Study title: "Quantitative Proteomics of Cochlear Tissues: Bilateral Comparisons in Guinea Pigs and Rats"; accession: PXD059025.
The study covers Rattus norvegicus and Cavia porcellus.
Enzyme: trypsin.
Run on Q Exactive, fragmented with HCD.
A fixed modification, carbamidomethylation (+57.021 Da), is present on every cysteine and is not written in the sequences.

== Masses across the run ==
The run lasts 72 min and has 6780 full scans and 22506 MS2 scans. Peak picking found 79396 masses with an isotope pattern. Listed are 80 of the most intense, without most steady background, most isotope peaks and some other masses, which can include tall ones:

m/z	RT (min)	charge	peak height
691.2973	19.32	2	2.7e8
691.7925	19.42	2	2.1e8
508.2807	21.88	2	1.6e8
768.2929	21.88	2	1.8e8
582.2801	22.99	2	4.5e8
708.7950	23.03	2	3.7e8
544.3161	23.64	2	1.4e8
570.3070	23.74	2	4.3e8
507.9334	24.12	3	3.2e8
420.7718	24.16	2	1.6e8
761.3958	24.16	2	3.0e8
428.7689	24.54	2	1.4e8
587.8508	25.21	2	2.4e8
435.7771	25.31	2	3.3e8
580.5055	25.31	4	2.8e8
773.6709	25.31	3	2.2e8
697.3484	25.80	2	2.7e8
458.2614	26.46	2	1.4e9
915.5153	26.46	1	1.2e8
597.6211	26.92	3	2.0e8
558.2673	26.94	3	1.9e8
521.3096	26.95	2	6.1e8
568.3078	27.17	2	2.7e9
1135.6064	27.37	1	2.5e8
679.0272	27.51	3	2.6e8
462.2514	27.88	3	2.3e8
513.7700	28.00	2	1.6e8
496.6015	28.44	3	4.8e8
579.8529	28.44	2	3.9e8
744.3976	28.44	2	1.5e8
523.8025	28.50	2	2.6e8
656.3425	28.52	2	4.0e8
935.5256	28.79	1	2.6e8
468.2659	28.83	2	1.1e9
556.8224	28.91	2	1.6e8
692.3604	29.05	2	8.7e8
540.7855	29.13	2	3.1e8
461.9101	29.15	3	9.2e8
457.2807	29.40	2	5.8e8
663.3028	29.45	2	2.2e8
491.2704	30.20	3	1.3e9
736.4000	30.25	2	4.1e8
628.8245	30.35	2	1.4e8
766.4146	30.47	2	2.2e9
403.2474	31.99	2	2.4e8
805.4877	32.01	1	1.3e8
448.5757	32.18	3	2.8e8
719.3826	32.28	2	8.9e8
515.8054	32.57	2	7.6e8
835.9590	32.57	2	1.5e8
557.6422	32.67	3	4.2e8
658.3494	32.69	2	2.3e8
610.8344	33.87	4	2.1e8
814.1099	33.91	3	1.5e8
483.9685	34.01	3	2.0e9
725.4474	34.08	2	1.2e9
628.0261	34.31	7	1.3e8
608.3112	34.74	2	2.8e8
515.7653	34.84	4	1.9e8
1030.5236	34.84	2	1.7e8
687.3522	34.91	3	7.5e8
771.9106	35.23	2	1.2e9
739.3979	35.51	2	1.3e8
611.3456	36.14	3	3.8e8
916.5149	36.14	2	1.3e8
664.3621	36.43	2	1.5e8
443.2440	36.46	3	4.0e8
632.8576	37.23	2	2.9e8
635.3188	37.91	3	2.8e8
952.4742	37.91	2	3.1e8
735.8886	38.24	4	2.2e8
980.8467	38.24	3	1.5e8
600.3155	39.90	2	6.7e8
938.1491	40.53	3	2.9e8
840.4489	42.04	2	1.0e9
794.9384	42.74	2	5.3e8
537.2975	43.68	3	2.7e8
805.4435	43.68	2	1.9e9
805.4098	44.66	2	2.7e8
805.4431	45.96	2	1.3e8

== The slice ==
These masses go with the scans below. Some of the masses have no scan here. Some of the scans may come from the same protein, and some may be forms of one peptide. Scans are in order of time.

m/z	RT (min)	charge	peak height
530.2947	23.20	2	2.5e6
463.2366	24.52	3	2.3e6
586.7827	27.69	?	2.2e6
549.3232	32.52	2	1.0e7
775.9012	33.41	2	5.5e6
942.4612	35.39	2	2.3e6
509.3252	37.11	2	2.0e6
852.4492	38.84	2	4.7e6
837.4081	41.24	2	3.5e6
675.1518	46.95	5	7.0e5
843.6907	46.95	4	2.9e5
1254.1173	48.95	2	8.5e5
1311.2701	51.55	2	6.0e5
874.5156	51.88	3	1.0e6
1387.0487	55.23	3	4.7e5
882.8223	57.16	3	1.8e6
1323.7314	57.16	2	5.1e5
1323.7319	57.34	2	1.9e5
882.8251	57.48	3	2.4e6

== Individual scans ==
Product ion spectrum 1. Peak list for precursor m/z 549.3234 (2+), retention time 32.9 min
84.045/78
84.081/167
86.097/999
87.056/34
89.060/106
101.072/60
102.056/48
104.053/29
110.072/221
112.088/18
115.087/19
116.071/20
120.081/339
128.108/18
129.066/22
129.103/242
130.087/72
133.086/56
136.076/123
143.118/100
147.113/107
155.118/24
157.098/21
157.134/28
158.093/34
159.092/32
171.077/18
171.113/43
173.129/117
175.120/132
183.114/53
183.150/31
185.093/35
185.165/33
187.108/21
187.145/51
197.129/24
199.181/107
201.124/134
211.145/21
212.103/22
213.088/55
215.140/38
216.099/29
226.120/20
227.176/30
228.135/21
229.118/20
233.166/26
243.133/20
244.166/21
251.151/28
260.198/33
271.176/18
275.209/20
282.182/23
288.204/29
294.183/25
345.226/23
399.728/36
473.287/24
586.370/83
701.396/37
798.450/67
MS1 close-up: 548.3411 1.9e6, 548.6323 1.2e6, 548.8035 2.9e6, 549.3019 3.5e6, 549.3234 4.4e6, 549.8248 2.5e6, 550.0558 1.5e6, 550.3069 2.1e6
Candidate sequences:
#1 LSVPDLQGLR (99%)
Annotated peaks: 86.10: imm(L/I), 201.12: b2, 175.12: y1, 173.13: a2, 586.37: y5, 84.05: imm(Q-NH3), 798.45: y7, 101.07: imm(Q), 183.11: b2-H2O, 701.40: y6, 399.73: y7++, 158.09: y1-NH3, 288.20: y2, 473.29: y4, 282.18: b3-H2O, 345.23: y3, 271.18: y2-NH3, 112.09: imm(R-NH3)

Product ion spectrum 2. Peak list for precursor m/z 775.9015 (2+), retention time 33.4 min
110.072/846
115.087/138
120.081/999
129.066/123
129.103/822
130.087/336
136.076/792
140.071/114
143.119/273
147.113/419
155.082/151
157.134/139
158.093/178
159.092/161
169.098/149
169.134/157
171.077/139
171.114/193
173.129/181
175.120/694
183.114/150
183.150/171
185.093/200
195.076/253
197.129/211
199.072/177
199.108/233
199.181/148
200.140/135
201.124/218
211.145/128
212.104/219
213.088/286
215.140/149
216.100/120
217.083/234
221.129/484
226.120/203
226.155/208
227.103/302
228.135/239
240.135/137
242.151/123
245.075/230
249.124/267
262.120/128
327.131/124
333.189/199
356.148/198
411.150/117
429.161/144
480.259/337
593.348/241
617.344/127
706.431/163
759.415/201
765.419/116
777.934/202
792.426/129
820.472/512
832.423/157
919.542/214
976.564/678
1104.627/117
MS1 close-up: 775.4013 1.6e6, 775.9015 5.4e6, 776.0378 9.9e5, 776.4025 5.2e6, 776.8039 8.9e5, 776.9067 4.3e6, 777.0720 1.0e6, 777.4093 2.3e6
Candidate sequences:
#1 ETDTQGVNLLFASR (99%)
Annotated peaks: 120.08: imm(F), 175.12: y1, 976.56: y9, 820.47: y7, 480.26: y4, 213.09: b2-H2O, 593.35: y5, 919.54: y8, 333.19: y3, 158.09: y1-NH3, 706.43: y6, 429.16: b4-H2O, 1104.63: y10

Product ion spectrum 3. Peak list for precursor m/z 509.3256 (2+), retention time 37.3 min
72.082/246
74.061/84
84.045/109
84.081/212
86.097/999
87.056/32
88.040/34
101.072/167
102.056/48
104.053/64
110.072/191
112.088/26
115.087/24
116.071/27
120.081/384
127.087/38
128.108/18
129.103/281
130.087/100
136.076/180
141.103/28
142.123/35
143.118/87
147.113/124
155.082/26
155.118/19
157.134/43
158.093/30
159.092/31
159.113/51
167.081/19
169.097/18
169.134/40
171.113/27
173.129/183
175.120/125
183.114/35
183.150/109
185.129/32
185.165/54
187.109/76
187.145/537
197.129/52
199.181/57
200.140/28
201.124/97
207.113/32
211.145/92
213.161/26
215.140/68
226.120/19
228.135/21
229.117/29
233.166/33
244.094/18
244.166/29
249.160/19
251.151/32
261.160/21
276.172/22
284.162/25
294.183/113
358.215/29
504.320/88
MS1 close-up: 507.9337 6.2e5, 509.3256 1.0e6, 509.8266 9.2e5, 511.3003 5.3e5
Candidate sequences:
#1 TISVLPIFK (98%)
Annotated peaks: 86.10: imm(L/I), 187.15: a2, 120.08: imm(F), 129.10: y1-H2O, 72.08: imm(V), 84.08: imm(K-NH3), 173.13: internal IS-CO, 147.11: y1, 294.18: y2, 183.15: internal LP-CO, 130.09: y1-NH3, 201.12: internal IS, 211.15: internal LP, 504.32: y4, 74.06: a1, 187.11: internal SV, 215.14: b2, 185.17: internal VL-CO, 197.13: b2-H2O, 159.11: internal SV-CO, 183.11: internal IS-H2O, 233.17: internal IF-CO, 358.22: internal PIF, 213.16: internal VL, 284.16: b3-H2O, 276.17: y2-H2O, 261.16: internal IF, 169.10: internal SV-H2O

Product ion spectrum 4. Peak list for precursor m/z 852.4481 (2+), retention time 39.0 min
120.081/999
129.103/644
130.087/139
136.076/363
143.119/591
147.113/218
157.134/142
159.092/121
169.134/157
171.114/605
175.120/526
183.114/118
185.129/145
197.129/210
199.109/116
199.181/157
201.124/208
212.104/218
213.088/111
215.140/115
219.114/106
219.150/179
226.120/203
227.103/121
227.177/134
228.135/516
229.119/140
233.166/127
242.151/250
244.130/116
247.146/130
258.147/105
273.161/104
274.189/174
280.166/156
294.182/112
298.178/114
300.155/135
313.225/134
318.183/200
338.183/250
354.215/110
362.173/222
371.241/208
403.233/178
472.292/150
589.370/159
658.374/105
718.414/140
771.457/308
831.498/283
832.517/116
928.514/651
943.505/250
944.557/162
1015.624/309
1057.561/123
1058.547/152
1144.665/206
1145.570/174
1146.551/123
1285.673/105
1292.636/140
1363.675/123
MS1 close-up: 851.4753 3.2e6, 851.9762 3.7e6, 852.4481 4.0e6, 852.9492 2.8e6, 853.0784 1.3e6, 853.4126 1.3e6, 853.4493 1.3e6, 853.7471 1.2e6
Candidate sequences:
#1 AVGLAFSDGDLWTPVR (99%)
Annotated peaks: 120.08: imm(F), 171.11: b2, 143.12: a2, 175.12: y1, 228.14: b3, 771.46: y6, 242.15: internal GLA, 943.51: y8, 371.24: y3, 1145.57: y10, 274.19: y2, 280.17: internal TPV-H2O, 1058.55: y9, 472.29: y4, 1292.64: y11, 1363.68: y12, 159.09: imm(W), 298.18: internal TPV, 354.22: y3-NH3, 658.37: y5
Probably co-isolated: GIGSDKEAILELITSR [z=2] - 589.37: y5, 718.41: y6, 831.50: y7, 1015.62: y9, 1144.67: y10

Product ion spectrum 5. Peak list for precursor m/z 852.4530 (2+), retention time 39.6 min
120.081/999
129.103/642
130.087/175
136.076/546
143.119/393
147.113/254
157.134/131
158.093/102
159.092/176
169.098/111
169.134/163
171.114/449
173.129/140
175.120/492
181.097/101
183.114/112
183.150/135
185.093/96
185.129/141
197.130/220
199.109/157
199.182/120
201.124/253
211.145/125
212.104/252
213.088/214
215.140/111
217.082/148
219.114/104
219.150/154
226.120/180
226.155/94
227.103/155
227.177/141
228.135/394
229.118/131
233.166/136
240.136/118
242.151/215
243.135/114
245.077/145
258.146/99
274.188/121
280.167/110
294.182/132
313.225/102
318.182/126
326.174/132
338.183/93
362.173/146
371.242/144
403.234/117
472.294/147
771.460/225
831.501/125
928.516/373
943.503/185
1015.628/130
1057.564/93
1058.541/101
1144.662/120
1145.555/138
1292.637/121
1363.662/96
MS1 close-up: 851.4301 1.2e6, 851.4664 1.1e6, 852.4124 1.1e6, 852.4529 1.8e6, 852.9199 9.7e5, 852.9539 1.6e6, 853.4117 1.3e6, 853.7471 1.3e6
The same precursor as scan 4. Shared peaks include that scan's y3, y4, y6, y8, y9, y10, y11 and y12.
Candidate sequences:
#1 AVGLAFSDGDLWTPVR (99%)
Annotated peaks: 120.08: imm(F), 175.12: y1, 171.11: b2, 228.14: b3, 143.12: a2, 771.46: y6, 242.15: internal GLA, 943.50: y8, 159.09: imm(W), 472.29: y4, 371.24: y3, 1145.56: y10, 274.19: y2, 1292.64: y11, 158.09: y1-NH3, 1058.54: y9, 1363.66: y12

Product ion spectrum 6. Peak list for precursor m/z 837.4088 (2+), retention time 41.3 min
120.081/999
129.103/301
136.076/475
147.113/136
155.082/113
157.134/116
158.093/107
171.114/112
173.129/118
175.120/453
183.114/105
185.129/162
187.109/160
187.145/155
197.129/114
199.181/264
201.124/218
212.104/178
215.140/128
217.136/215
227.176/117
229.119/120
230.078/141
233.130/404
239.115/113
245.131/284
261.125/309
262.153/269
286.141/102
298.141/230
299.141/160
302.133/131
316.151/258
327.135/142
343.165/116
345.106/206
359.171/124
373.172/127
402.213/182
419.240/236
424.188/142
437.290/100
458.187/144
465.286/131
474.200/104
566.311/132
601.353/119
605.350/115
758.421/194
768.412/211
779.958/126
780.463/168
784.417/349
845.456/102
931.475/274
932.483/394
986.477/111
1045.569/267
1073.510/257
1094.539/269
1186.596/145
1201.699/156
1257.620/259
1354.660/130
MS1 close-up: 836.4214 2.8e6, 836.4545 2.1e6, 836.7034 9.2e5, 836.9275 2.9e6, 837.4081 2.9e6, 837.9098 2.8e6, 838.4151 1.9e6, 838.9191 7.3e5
Candidate sequences:
#1 ATFPYYYYMVLSR (99%)
Annotated peaks: 120.08: imm(F), 136.08: imm(Y), 175.12: y1, 931.48: y7, 1094.54: y8, 262.15: y2, 768.41: y6, 424.19: internal PYY, 1354.66: y10, 605.35: y5, 155.08: b2-H2O, 158.09: y1-NH3

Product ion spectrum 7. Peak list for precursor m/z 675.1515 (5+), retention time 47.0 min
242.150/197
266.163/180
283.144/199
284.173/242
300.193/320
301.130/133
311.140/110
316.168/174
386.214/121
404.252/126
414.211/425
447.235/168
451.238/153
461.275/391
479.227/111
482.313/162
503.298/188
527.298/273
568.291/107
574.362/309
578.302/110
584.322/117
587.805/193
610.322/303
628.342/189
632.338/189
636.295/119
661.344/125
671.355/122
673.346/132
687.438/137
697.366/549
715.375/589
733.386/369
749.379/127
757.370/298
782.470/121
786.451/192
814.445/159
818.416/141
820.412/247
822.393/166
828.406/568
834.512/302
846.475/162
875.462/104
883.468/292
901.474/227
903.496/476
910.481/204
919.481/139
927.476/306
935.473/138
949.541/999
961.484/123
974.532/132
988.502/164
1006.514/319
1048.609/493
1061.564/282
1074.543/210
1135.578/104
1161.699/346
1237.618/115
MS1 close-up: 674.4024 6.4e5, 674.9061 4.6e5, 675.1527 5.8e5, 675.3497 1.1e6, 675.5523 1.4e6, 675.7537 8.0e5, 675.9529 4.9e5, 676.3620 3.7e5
Candidate sequences:
#1 RQELTSVSVFVDHHLAPAFYFVAFYYHK (99%)
Annotated peaks: 715.38: b6, 828.41: y6, 697.37: b6-H2O, 414.21: b3, 927.48: y7, 757.37: y5, 883.47: b8-H2O, 527.30: b4, 284.17: y2, 901.47: b8, 1074.54: y8, 910.48: b16++, 786.45: a7, 628.34: b5, 266.16: y2-H2O, 316.17: internal PAF, 447.24: y3, 814.45: b7, 451.24: b8++, 818.42: b14++, 386.21: a3, 1237.62: y9, 479.23: internal PAFY

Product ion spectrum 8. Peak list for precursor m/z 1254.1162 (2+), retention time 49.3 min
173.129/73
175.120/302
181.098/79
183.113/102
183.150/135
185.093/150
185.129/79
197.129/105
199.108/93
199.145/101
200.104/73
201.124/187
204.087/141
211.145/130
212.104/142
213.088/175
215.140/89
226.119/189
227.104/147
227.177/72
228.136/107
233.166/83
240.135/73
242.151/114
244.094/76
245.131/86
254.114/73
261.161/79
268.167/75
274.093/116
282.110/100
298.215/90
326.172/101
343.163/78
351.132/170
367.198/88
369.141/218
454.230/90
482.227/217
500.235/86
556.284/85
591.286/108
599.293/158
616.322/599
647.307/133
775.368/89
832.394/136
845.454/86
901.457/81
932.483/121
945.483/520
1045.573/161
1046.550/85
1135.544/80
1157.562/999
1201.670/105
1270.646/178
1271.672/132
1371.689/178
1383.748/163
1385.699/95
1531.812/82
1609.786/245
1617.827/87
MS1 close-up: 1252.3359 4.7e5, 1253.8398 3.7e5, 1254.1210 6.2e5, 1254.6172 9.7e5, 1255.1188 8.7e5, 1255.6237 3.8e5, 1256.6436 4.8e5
Candidate sequences:
#1 DPSSIFQDSFLIPDISEPGTWR (99%)
Annotated peaks: 1157.56: y10, 616.32: y5, 945.48: y8, 175.12: y1, 369.14: b4-H2O, 482.23: b5-H2O, 201.12: internal SI, 1270.65: y11, 213.09: b2, 599.29: y5-NH3, 185.09: a2, 227.10: internal EP, 832.39: y7, 183.15: internal IP-CO, 647.31: b6, 211.15: internal IP, 183.11: internal SI-H2O, 326.17: internal IPD, 282.11: b3-H2O, 199.11: internal EP-CO, 775.37: b7, 1617.83: y14, 500.24: b5, 233.17: internal IF-CO, 261.16: internal IF, 244.09: internal QD, 173.13: internal SI-CO, 227.18: internal LI

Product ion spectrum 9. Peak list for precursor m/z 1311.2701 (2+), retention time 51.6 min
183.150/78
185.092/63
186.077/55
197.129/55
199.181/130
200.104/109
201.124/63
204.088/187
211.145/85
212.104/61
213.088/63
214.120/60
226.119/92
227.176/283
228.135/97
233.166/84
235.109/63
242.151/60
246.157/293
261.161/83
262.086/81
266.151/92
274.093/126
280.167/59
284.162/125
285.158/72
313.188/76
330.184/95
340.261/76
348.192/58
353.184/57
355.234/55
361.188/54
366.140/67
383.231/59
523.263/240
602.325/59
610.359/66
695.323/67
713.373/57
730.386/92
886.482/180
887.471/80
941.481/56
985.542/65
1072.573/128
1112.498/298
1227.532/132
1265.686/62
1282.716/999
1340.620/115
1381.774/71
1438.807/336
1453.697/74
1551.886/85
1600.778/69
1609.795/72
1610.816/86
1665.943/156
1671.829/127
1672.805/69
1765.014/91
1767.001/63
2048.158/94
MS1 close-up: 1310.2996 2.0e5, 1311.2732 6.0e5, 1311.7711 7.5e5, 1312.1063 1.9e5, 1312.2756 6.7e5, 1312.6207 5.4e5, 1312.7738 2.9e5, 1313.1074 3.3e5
Candidate sequences:
#1 LLLFSPSVVNLGVPLSVGVQLQDAR (99%)
Annotated peaks: 1282.72: y12, 1438.81: y14, 246.16: y2, 227.18: b2, 886.48: y8, 1665.94: y16, 199.18: a2, 1072.57: y10, 284.16: internal PSV, 228.14: internal NL, 330.18: internal LFS-H2O, 2048.16: y20, 266.15: internal PSV-H2O, 730.39: y6, 1765.01: y17, 1551.89: y15, 211.15: internal PL, 233.17: internal LF-CO, 261.16: internal LF, 183.15: internal PL-CO, 340.26: b3, 313.19: internal VVN, 285.16: internal NLG, 1381.77: y13, 610.36: internal PSVVNL, 985.54: y9, 201.12: internal LS, 185.09: internal SP, 235.11: internal FS, 1265.69: y12-NH3, 214.12: internal VN, 242.15: internal QL, 602.33: y5, 383.23: internal PSVV, 348.19: internal LFS, 197.13: internal VP, 361.19: y3

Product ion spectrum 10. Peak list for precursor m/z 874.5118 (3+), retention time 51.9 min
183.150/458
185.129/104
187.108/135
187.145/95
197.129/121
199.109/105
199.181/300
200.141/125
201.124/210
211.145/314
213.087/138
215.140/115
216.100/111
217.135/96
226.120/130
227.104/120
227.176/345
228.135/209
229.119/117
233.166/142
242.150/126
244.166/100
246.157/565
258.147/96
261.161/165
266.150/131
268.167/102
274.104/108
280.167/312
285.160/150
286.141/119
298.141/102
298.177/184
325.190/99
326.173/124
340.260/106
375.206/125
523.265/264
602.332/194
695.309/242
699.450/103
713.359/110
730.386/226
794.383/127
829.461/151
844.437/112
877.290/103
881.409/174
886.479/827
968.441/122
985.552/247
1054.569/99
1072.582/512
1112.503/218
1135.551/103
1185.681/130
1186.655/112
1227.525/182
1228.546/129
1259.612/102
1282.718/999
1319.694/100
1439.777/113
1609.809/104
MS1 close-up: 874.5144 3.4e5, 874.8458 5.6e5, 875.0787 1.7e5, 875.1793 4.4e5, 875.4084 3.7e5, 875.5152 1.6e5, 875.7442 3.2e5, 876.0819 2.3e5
The same neutral mass as scan 9, at another charge and at about the same time. The peaks in common include scan 9's b3, y2, y5, y6, y8, y9, y10 and y12.
Candidate sequences:
#1 LLLFSPSVVNLGVPLSVGVQLQDAR (90%)
Annotated peaks: 1282.72: y12, 886.48: y8, 246.16: y2, 1072.58: y10, 227.18: b2, 280.17: internal PLS-H2O, 199.18: a2, 985.55: y9, 730.39: y6, 602.33: y5, 298.18: internal PLS, 829.46: y7, 285.16: internal NLG, 1185.68: y11, 713.36: y6-NH3, 340.26: b3, 1054.57: y10-H2O

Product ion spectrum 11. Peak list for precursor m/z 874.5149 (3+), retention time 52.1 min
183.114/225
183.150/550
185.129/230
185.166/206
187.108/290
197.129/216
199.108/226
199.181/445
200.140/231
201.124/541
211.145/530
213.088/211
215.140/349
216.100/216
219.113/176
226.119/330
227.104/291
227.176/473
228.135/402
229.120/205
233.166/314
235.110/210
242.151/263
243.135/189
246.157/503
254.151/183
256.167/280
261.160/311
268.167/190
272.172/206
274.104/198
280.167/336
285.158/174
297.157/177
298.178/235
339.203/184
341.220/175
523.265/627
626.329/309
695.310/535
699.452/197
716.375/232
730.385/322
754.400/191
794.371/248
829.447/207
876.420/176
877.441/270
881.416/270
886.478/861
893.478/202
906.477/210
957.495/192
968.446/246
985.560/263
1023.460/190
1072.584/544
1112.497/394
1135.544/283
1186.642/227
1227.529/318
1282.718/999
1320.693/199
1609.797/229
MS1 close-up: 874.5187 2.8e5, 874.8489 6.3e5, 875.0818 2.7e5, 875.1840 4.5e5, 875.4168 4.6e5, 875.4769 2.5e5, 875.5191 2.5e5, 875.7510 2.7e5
Same neutral mass as scan 9, at another charge. The peaks in common include scan 9's b2, y2, y6, y8, y9, y10 and y12.
Candidate sequences:
#1 LLLFSPSVVNLGVPLSVGVQLQDAR (90%)
Annotated peaks: 1282.72: y12, 886.48: y8, 1072.58: y10, 246.16: y2, 227.18: b2, 199.18: a2, 280.17: internal PLS-H2O, 730.39: y6, 256.17: internal VGV, 985.56: y9, 298.18: internal PLS, 829.45: y7, 254.15: internal GVP, 341.22: internal VQL, 285.16: internal NLG

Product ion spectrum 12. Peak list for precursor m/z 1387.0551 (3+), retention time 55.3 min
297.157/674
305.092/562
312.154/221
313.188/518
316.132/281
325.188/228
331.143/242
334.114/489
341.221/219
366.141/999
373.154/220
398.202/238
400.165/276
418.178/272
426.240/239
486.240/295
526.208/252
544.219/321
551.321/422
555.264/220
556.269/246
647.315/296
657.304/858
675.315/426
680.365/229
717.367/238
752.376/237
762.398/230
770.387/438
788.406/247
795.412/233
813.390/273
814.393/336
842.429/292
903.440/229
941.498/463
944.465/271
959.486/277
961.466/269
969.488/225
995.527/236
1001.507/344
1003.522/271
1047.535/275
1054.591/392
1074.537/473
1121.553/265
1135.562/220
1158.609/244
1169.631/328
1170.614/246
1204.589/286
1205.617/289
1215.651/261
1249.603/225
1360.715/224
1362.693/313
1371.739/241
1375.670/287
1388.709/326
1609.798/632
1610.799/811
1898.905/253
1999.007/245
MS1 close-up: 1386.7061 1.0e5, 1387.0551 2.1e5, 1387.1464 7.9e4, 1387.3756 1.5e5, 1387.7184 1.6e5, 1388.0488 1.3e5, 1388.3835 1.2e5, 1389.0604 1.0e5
Candidate sequences:
#1 SCGLSGLLPAQTSLEYALLDAVTQQEKDDLVYQYLQK at M+1 (80%)
#2 none of these (20%)
Annotated peaks: 657.30: b7-H2O, 297.16: internal PAQ, 305.09: b3, 941.50: y7, 770.39: b8-H2O, 675.32: b7, 551.32: y4, 1054.59: y8, 1169.63: y9, 544.22: b6-H2O, 647.32: a7, 842.43: y6, 1205.62: y20++, 400.17: b4-H2O, 418.18: b4, 788.41: b8, 331.14: internal CGL, 398.20: internal PAQT, 762.40: y12-H2O++

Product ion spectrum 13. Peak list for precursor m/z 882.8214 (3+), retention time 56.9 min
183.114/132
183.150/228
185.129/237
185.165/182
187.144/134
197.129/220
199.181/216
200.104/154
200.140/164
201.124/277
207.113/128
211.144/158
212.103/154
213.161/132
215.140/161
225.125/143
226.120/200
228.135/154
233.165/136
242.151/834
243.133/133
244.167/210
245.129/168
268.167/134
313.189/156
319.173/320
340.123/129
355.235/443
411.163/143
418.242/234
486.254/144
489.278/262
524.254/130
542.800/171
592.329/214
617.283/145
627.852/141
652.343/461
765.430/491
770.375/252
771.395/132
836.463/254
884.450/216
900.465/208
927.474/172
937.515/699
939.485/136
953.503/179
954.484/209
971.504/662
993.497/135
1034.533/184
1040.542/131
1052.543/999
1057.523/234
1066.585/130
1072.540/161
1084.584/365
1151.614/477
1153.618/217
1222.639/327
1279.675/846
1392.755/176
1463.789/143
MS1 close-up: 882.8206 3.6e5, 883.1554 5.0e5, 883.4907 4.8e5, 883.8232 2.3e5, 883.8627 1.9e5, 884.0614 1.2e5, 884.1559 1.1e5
Candidate sequences:
#1 LQLLTDSEALVALGAVDTALYAVGSR (99%)
Annotated peaks: 1052.54: y10, 1279.68: y13, 242.15: b2, 937.52: y9, 971.50: b9, 765.43: y7, 1151.61: y11, 652.34: y6, 355.24: b3, 1084.58: b10, 1222.64: y12, 319.17: y3, 489.28: y5, 836.46: y8, 185.13: internal AL, 418.24: y4, 197.13: internal LT-H2O, 954.48: b9-NH3, 900.47: b8, 1034.53: y10-H2O, 185.17: internal LV-CO, 953.50: b9-H2O, 1392.76: y14, 245.13: y2-NH3, 215.14: internal LT, 313.19: internal ALGA, 228.14: internal GAV, 225.13: b2-NH3, 1463.79: y15, 187.14: internal LT-CO, 213.16: internal LV, 1066.59: b10-H2O

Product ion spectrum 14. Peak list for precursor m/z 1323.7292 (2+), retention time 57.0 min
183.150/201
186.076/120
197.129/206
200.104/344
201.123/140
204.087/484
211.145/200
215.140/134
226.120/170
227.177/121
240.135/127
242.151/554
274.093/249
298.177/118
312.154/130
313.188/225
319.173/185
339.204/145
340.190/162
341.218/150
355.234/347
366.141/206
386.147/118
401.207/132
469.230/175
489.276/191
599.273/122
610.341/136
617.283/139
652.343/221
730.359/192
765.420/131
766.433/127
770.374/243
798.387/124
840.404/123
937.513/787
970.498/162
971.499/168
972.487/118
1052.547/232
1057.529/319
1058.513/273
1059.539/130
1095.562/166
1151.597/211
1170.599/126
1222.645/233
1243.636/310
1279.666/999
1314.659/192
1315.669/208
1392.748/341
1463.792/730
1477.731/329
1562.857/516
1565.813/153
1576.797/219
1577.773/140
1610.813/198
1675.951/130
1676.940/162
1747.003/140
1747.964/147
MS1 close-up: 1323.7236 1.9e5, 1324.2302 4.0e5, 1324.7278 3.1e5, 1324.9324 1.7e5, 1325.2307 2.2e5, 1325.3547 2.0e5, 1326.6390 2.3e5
Same neutral mass as scan 13, at another charge and at about the same time. Shared peaks include that scan's y7, y9, y10, y11, y12, y13, y14 and y15.
Candidate sequences:
#1 LQLLTDSEALVALGAVDTALYAVGSR (99%)
Annotated peaks: 1279.67: y13, 937.51: y9, 1463.79: y15, 242.15: b2, 1562.86: y16, 355.23: b3, 1392.75: y14, 1222.65: y12, 1052.55: y10, 313.19: internal ALGA, 652.34: y6, 1151.60: y11, 197.13: internal LT-H2O, 489.28: y5, 319.17: y3, 971.50: b9, 1676.94: y17 M+1, 341.22: internal VALG, 1747.00: y18, 215.14: internal LT, 401.21: internal SEAL, 765.42: y7, 1675.95: y17, 227.18: internal LL

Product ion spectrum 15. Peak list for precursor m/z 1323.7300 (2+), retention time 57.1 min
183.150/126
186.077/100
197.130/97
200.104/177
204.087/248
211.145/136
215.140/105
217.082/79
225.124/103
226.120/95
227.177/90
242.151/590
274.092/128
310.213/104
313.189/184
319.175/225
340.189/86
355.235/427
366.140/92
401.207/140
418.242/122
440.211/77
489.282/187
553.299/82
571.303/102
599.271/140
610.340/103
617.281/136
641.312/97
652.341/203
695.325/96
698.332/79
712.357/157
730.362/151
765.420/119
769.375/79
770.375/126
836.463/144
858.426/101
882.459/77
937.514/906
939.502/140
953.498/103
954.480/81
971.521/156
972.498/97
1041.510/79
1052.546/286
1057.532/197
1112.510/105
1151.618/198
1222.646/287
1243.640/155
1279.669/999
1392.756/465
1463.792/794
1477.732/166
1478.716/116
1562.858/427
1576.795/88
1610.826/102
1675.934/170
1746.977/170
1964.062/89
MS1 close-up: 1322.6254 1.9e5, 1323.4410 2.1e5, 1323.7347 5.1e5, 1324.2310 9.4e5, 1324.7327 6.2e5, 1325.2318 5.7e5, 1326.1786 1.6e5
The same precursor as scan 14 and at about the same time. Recurring here: that scan's y11, y12, y13, y14, y15, y16, y17 and y18.
Candidate sequences:
#1 LQLLTDSEALVALGAVDTALYAVGSR (99%)
Annotated peaks: 1279.67: y13, 937.51: y9, 1463.79: y15, 242.15: b2, 1392.76: y14, 1562.86: y16, 355.24: b3, 1222.65: y12, 1052.55: y10, 319.18: y3, 652.34: y6, 1151.62: y11, 489.28: y5, 313.19: internal ALGA, 1675.93: y17, 1746.98: y18, 971.52: b9, 836.46: y8, 401.21: internal SEAL, 418.24: y4, 765.42: y7, 215.14: internal LT, 953.50: b9-H2O, 225.12: b2-NH3, 197.13: internal LT-H2O, 227.18: internal LL, 954.48: b9-NH3, 217.08: internal TD, 882.46: b8-H2O

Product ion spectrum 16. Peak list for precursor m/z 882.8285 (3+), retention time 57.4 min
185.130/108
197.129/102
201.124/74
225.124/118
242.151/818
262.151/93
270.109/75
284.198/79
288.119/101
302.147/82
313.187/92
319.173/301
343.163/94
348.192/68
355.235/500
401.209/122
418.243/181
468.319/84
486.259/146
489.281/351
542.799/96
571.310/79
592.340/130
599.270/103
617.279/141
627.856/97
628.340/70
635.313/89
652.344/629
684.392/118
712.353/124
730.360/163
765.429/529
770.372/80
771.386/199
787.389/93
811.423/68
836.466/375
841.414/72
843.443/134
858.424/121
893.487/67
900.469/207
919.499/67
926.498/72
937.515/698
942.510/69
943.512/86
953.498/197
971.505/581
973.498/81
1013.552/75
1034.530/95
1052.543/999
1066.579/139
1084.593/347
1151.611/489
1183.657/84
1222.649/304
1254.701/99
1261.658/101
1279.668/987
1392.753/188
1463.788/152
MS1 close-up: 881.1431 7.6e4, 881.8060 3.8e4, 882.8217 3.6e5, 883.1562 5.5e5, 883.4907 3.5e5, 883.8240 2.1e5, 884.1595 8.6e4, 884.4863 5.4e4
Same neutral mass as scan 15, in a different charge state and at about the same time. Recurring here: that scan's y8, y9, y10, y11, y12, y13, y14 and y15.
Candidate sequences:
#1 LQLLTDSEALVALGAVDTALYAVGSR (99%)
Annotated peaks: 1052.54: y10, 1279.67: y13, 242.15: b2, 937.52: y9, 652.34: y6, 971.51: b9, 765.43: y7, 355.24: b3, 1151.61: y11, 836.47: y8, 489.28: y5, 1084.59: b10, 1222.65: y12, 319.17: y3, 900.47: b8, 953.50: b9-H2O, 1392.75: y14, 418.24: y4, 1463.79: y15, 1066.58: b10-H2O, 684.39: b6, 225.12: b2-NH3, 185.13: internal AL, 1261.66: y13-H2O, 288.12: internal SEA, 1254.70: b12, 1034.53: y10-H2O, 343.16: internal GAVD, 262.15: y2, 313.19: internal ALGA, 635.31: y6-NH3, 943.51: a9, 468.32: b4, 1183.66: b11, 302.15: y3-NH3, 284.20: internal ALV, 270.11: internal SEA-H2O, 348.19: internal ALY, 919.50: y9-H2O

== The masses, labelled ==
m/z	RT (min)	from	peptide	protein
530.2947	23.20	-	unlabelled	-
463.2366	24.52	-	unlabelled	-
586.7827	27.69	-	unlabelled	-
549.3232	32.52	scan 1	LSVPDLQGLR	C4
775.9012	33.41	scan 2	ETDTQGVNLLFASR	C4
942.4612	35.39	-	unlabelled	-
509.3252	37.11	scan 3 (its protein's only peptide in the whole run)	TISVLPIFK	NHLRC2 (rests on one peptide)
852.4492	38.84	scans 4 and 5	AVGLAFSDGDLWTPVR	C4
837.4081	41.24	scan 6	ATFPYYYYMVLSR	C4
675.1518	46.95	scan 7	RQELTSVSVFVDHHLAPAFYFVAFYYHK	C4
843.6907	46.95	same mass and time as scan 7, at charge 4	RQELTSVSVFVDHHLAPAFYFVAFYYHK	C4
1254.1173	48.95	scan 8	DPSSIFQDSFLIPDISEPGTWR	C4
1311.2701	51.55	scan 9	LLLFSPSVVNLGVPLSVGVQLQDAR	C4
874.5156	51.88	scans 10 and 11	LLLFSPSVVNLGVPLSVGVQLQDAR	C4
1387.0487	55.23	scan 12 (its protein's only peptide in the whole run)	SCGLSGLLPAQTSLEYALLDAVTQQEKDDLVYQYLQK at M+1 (uncertain)	NHLRC2, if the peptide is right (rests on one peptide)
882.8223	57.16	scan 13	LQLLTDSEALVALGAVDTALYAVGSR	C4
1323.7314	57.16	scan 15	LQLLTDSEALVALGAVDTALYAVGSR	C4
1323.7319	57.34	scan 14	LQLLTDSEALVALGAVDTALYAVGSR	C4
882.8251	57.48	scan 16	LQLLTDSEALVALGAVDTALYAVGSR	C4

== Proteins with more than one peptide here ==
- Scans 1, 2, 4, 5, 6, 7, 8, 9, 10, 11, 13, 14, 15 and 16: 8 peptides of Complement C4 (C4, P19069). These scans cover residues 23-47, 124-137, 193-214, 328-337, 499-511, 522-549, 588-613 and 648-663 of its 1742 residues.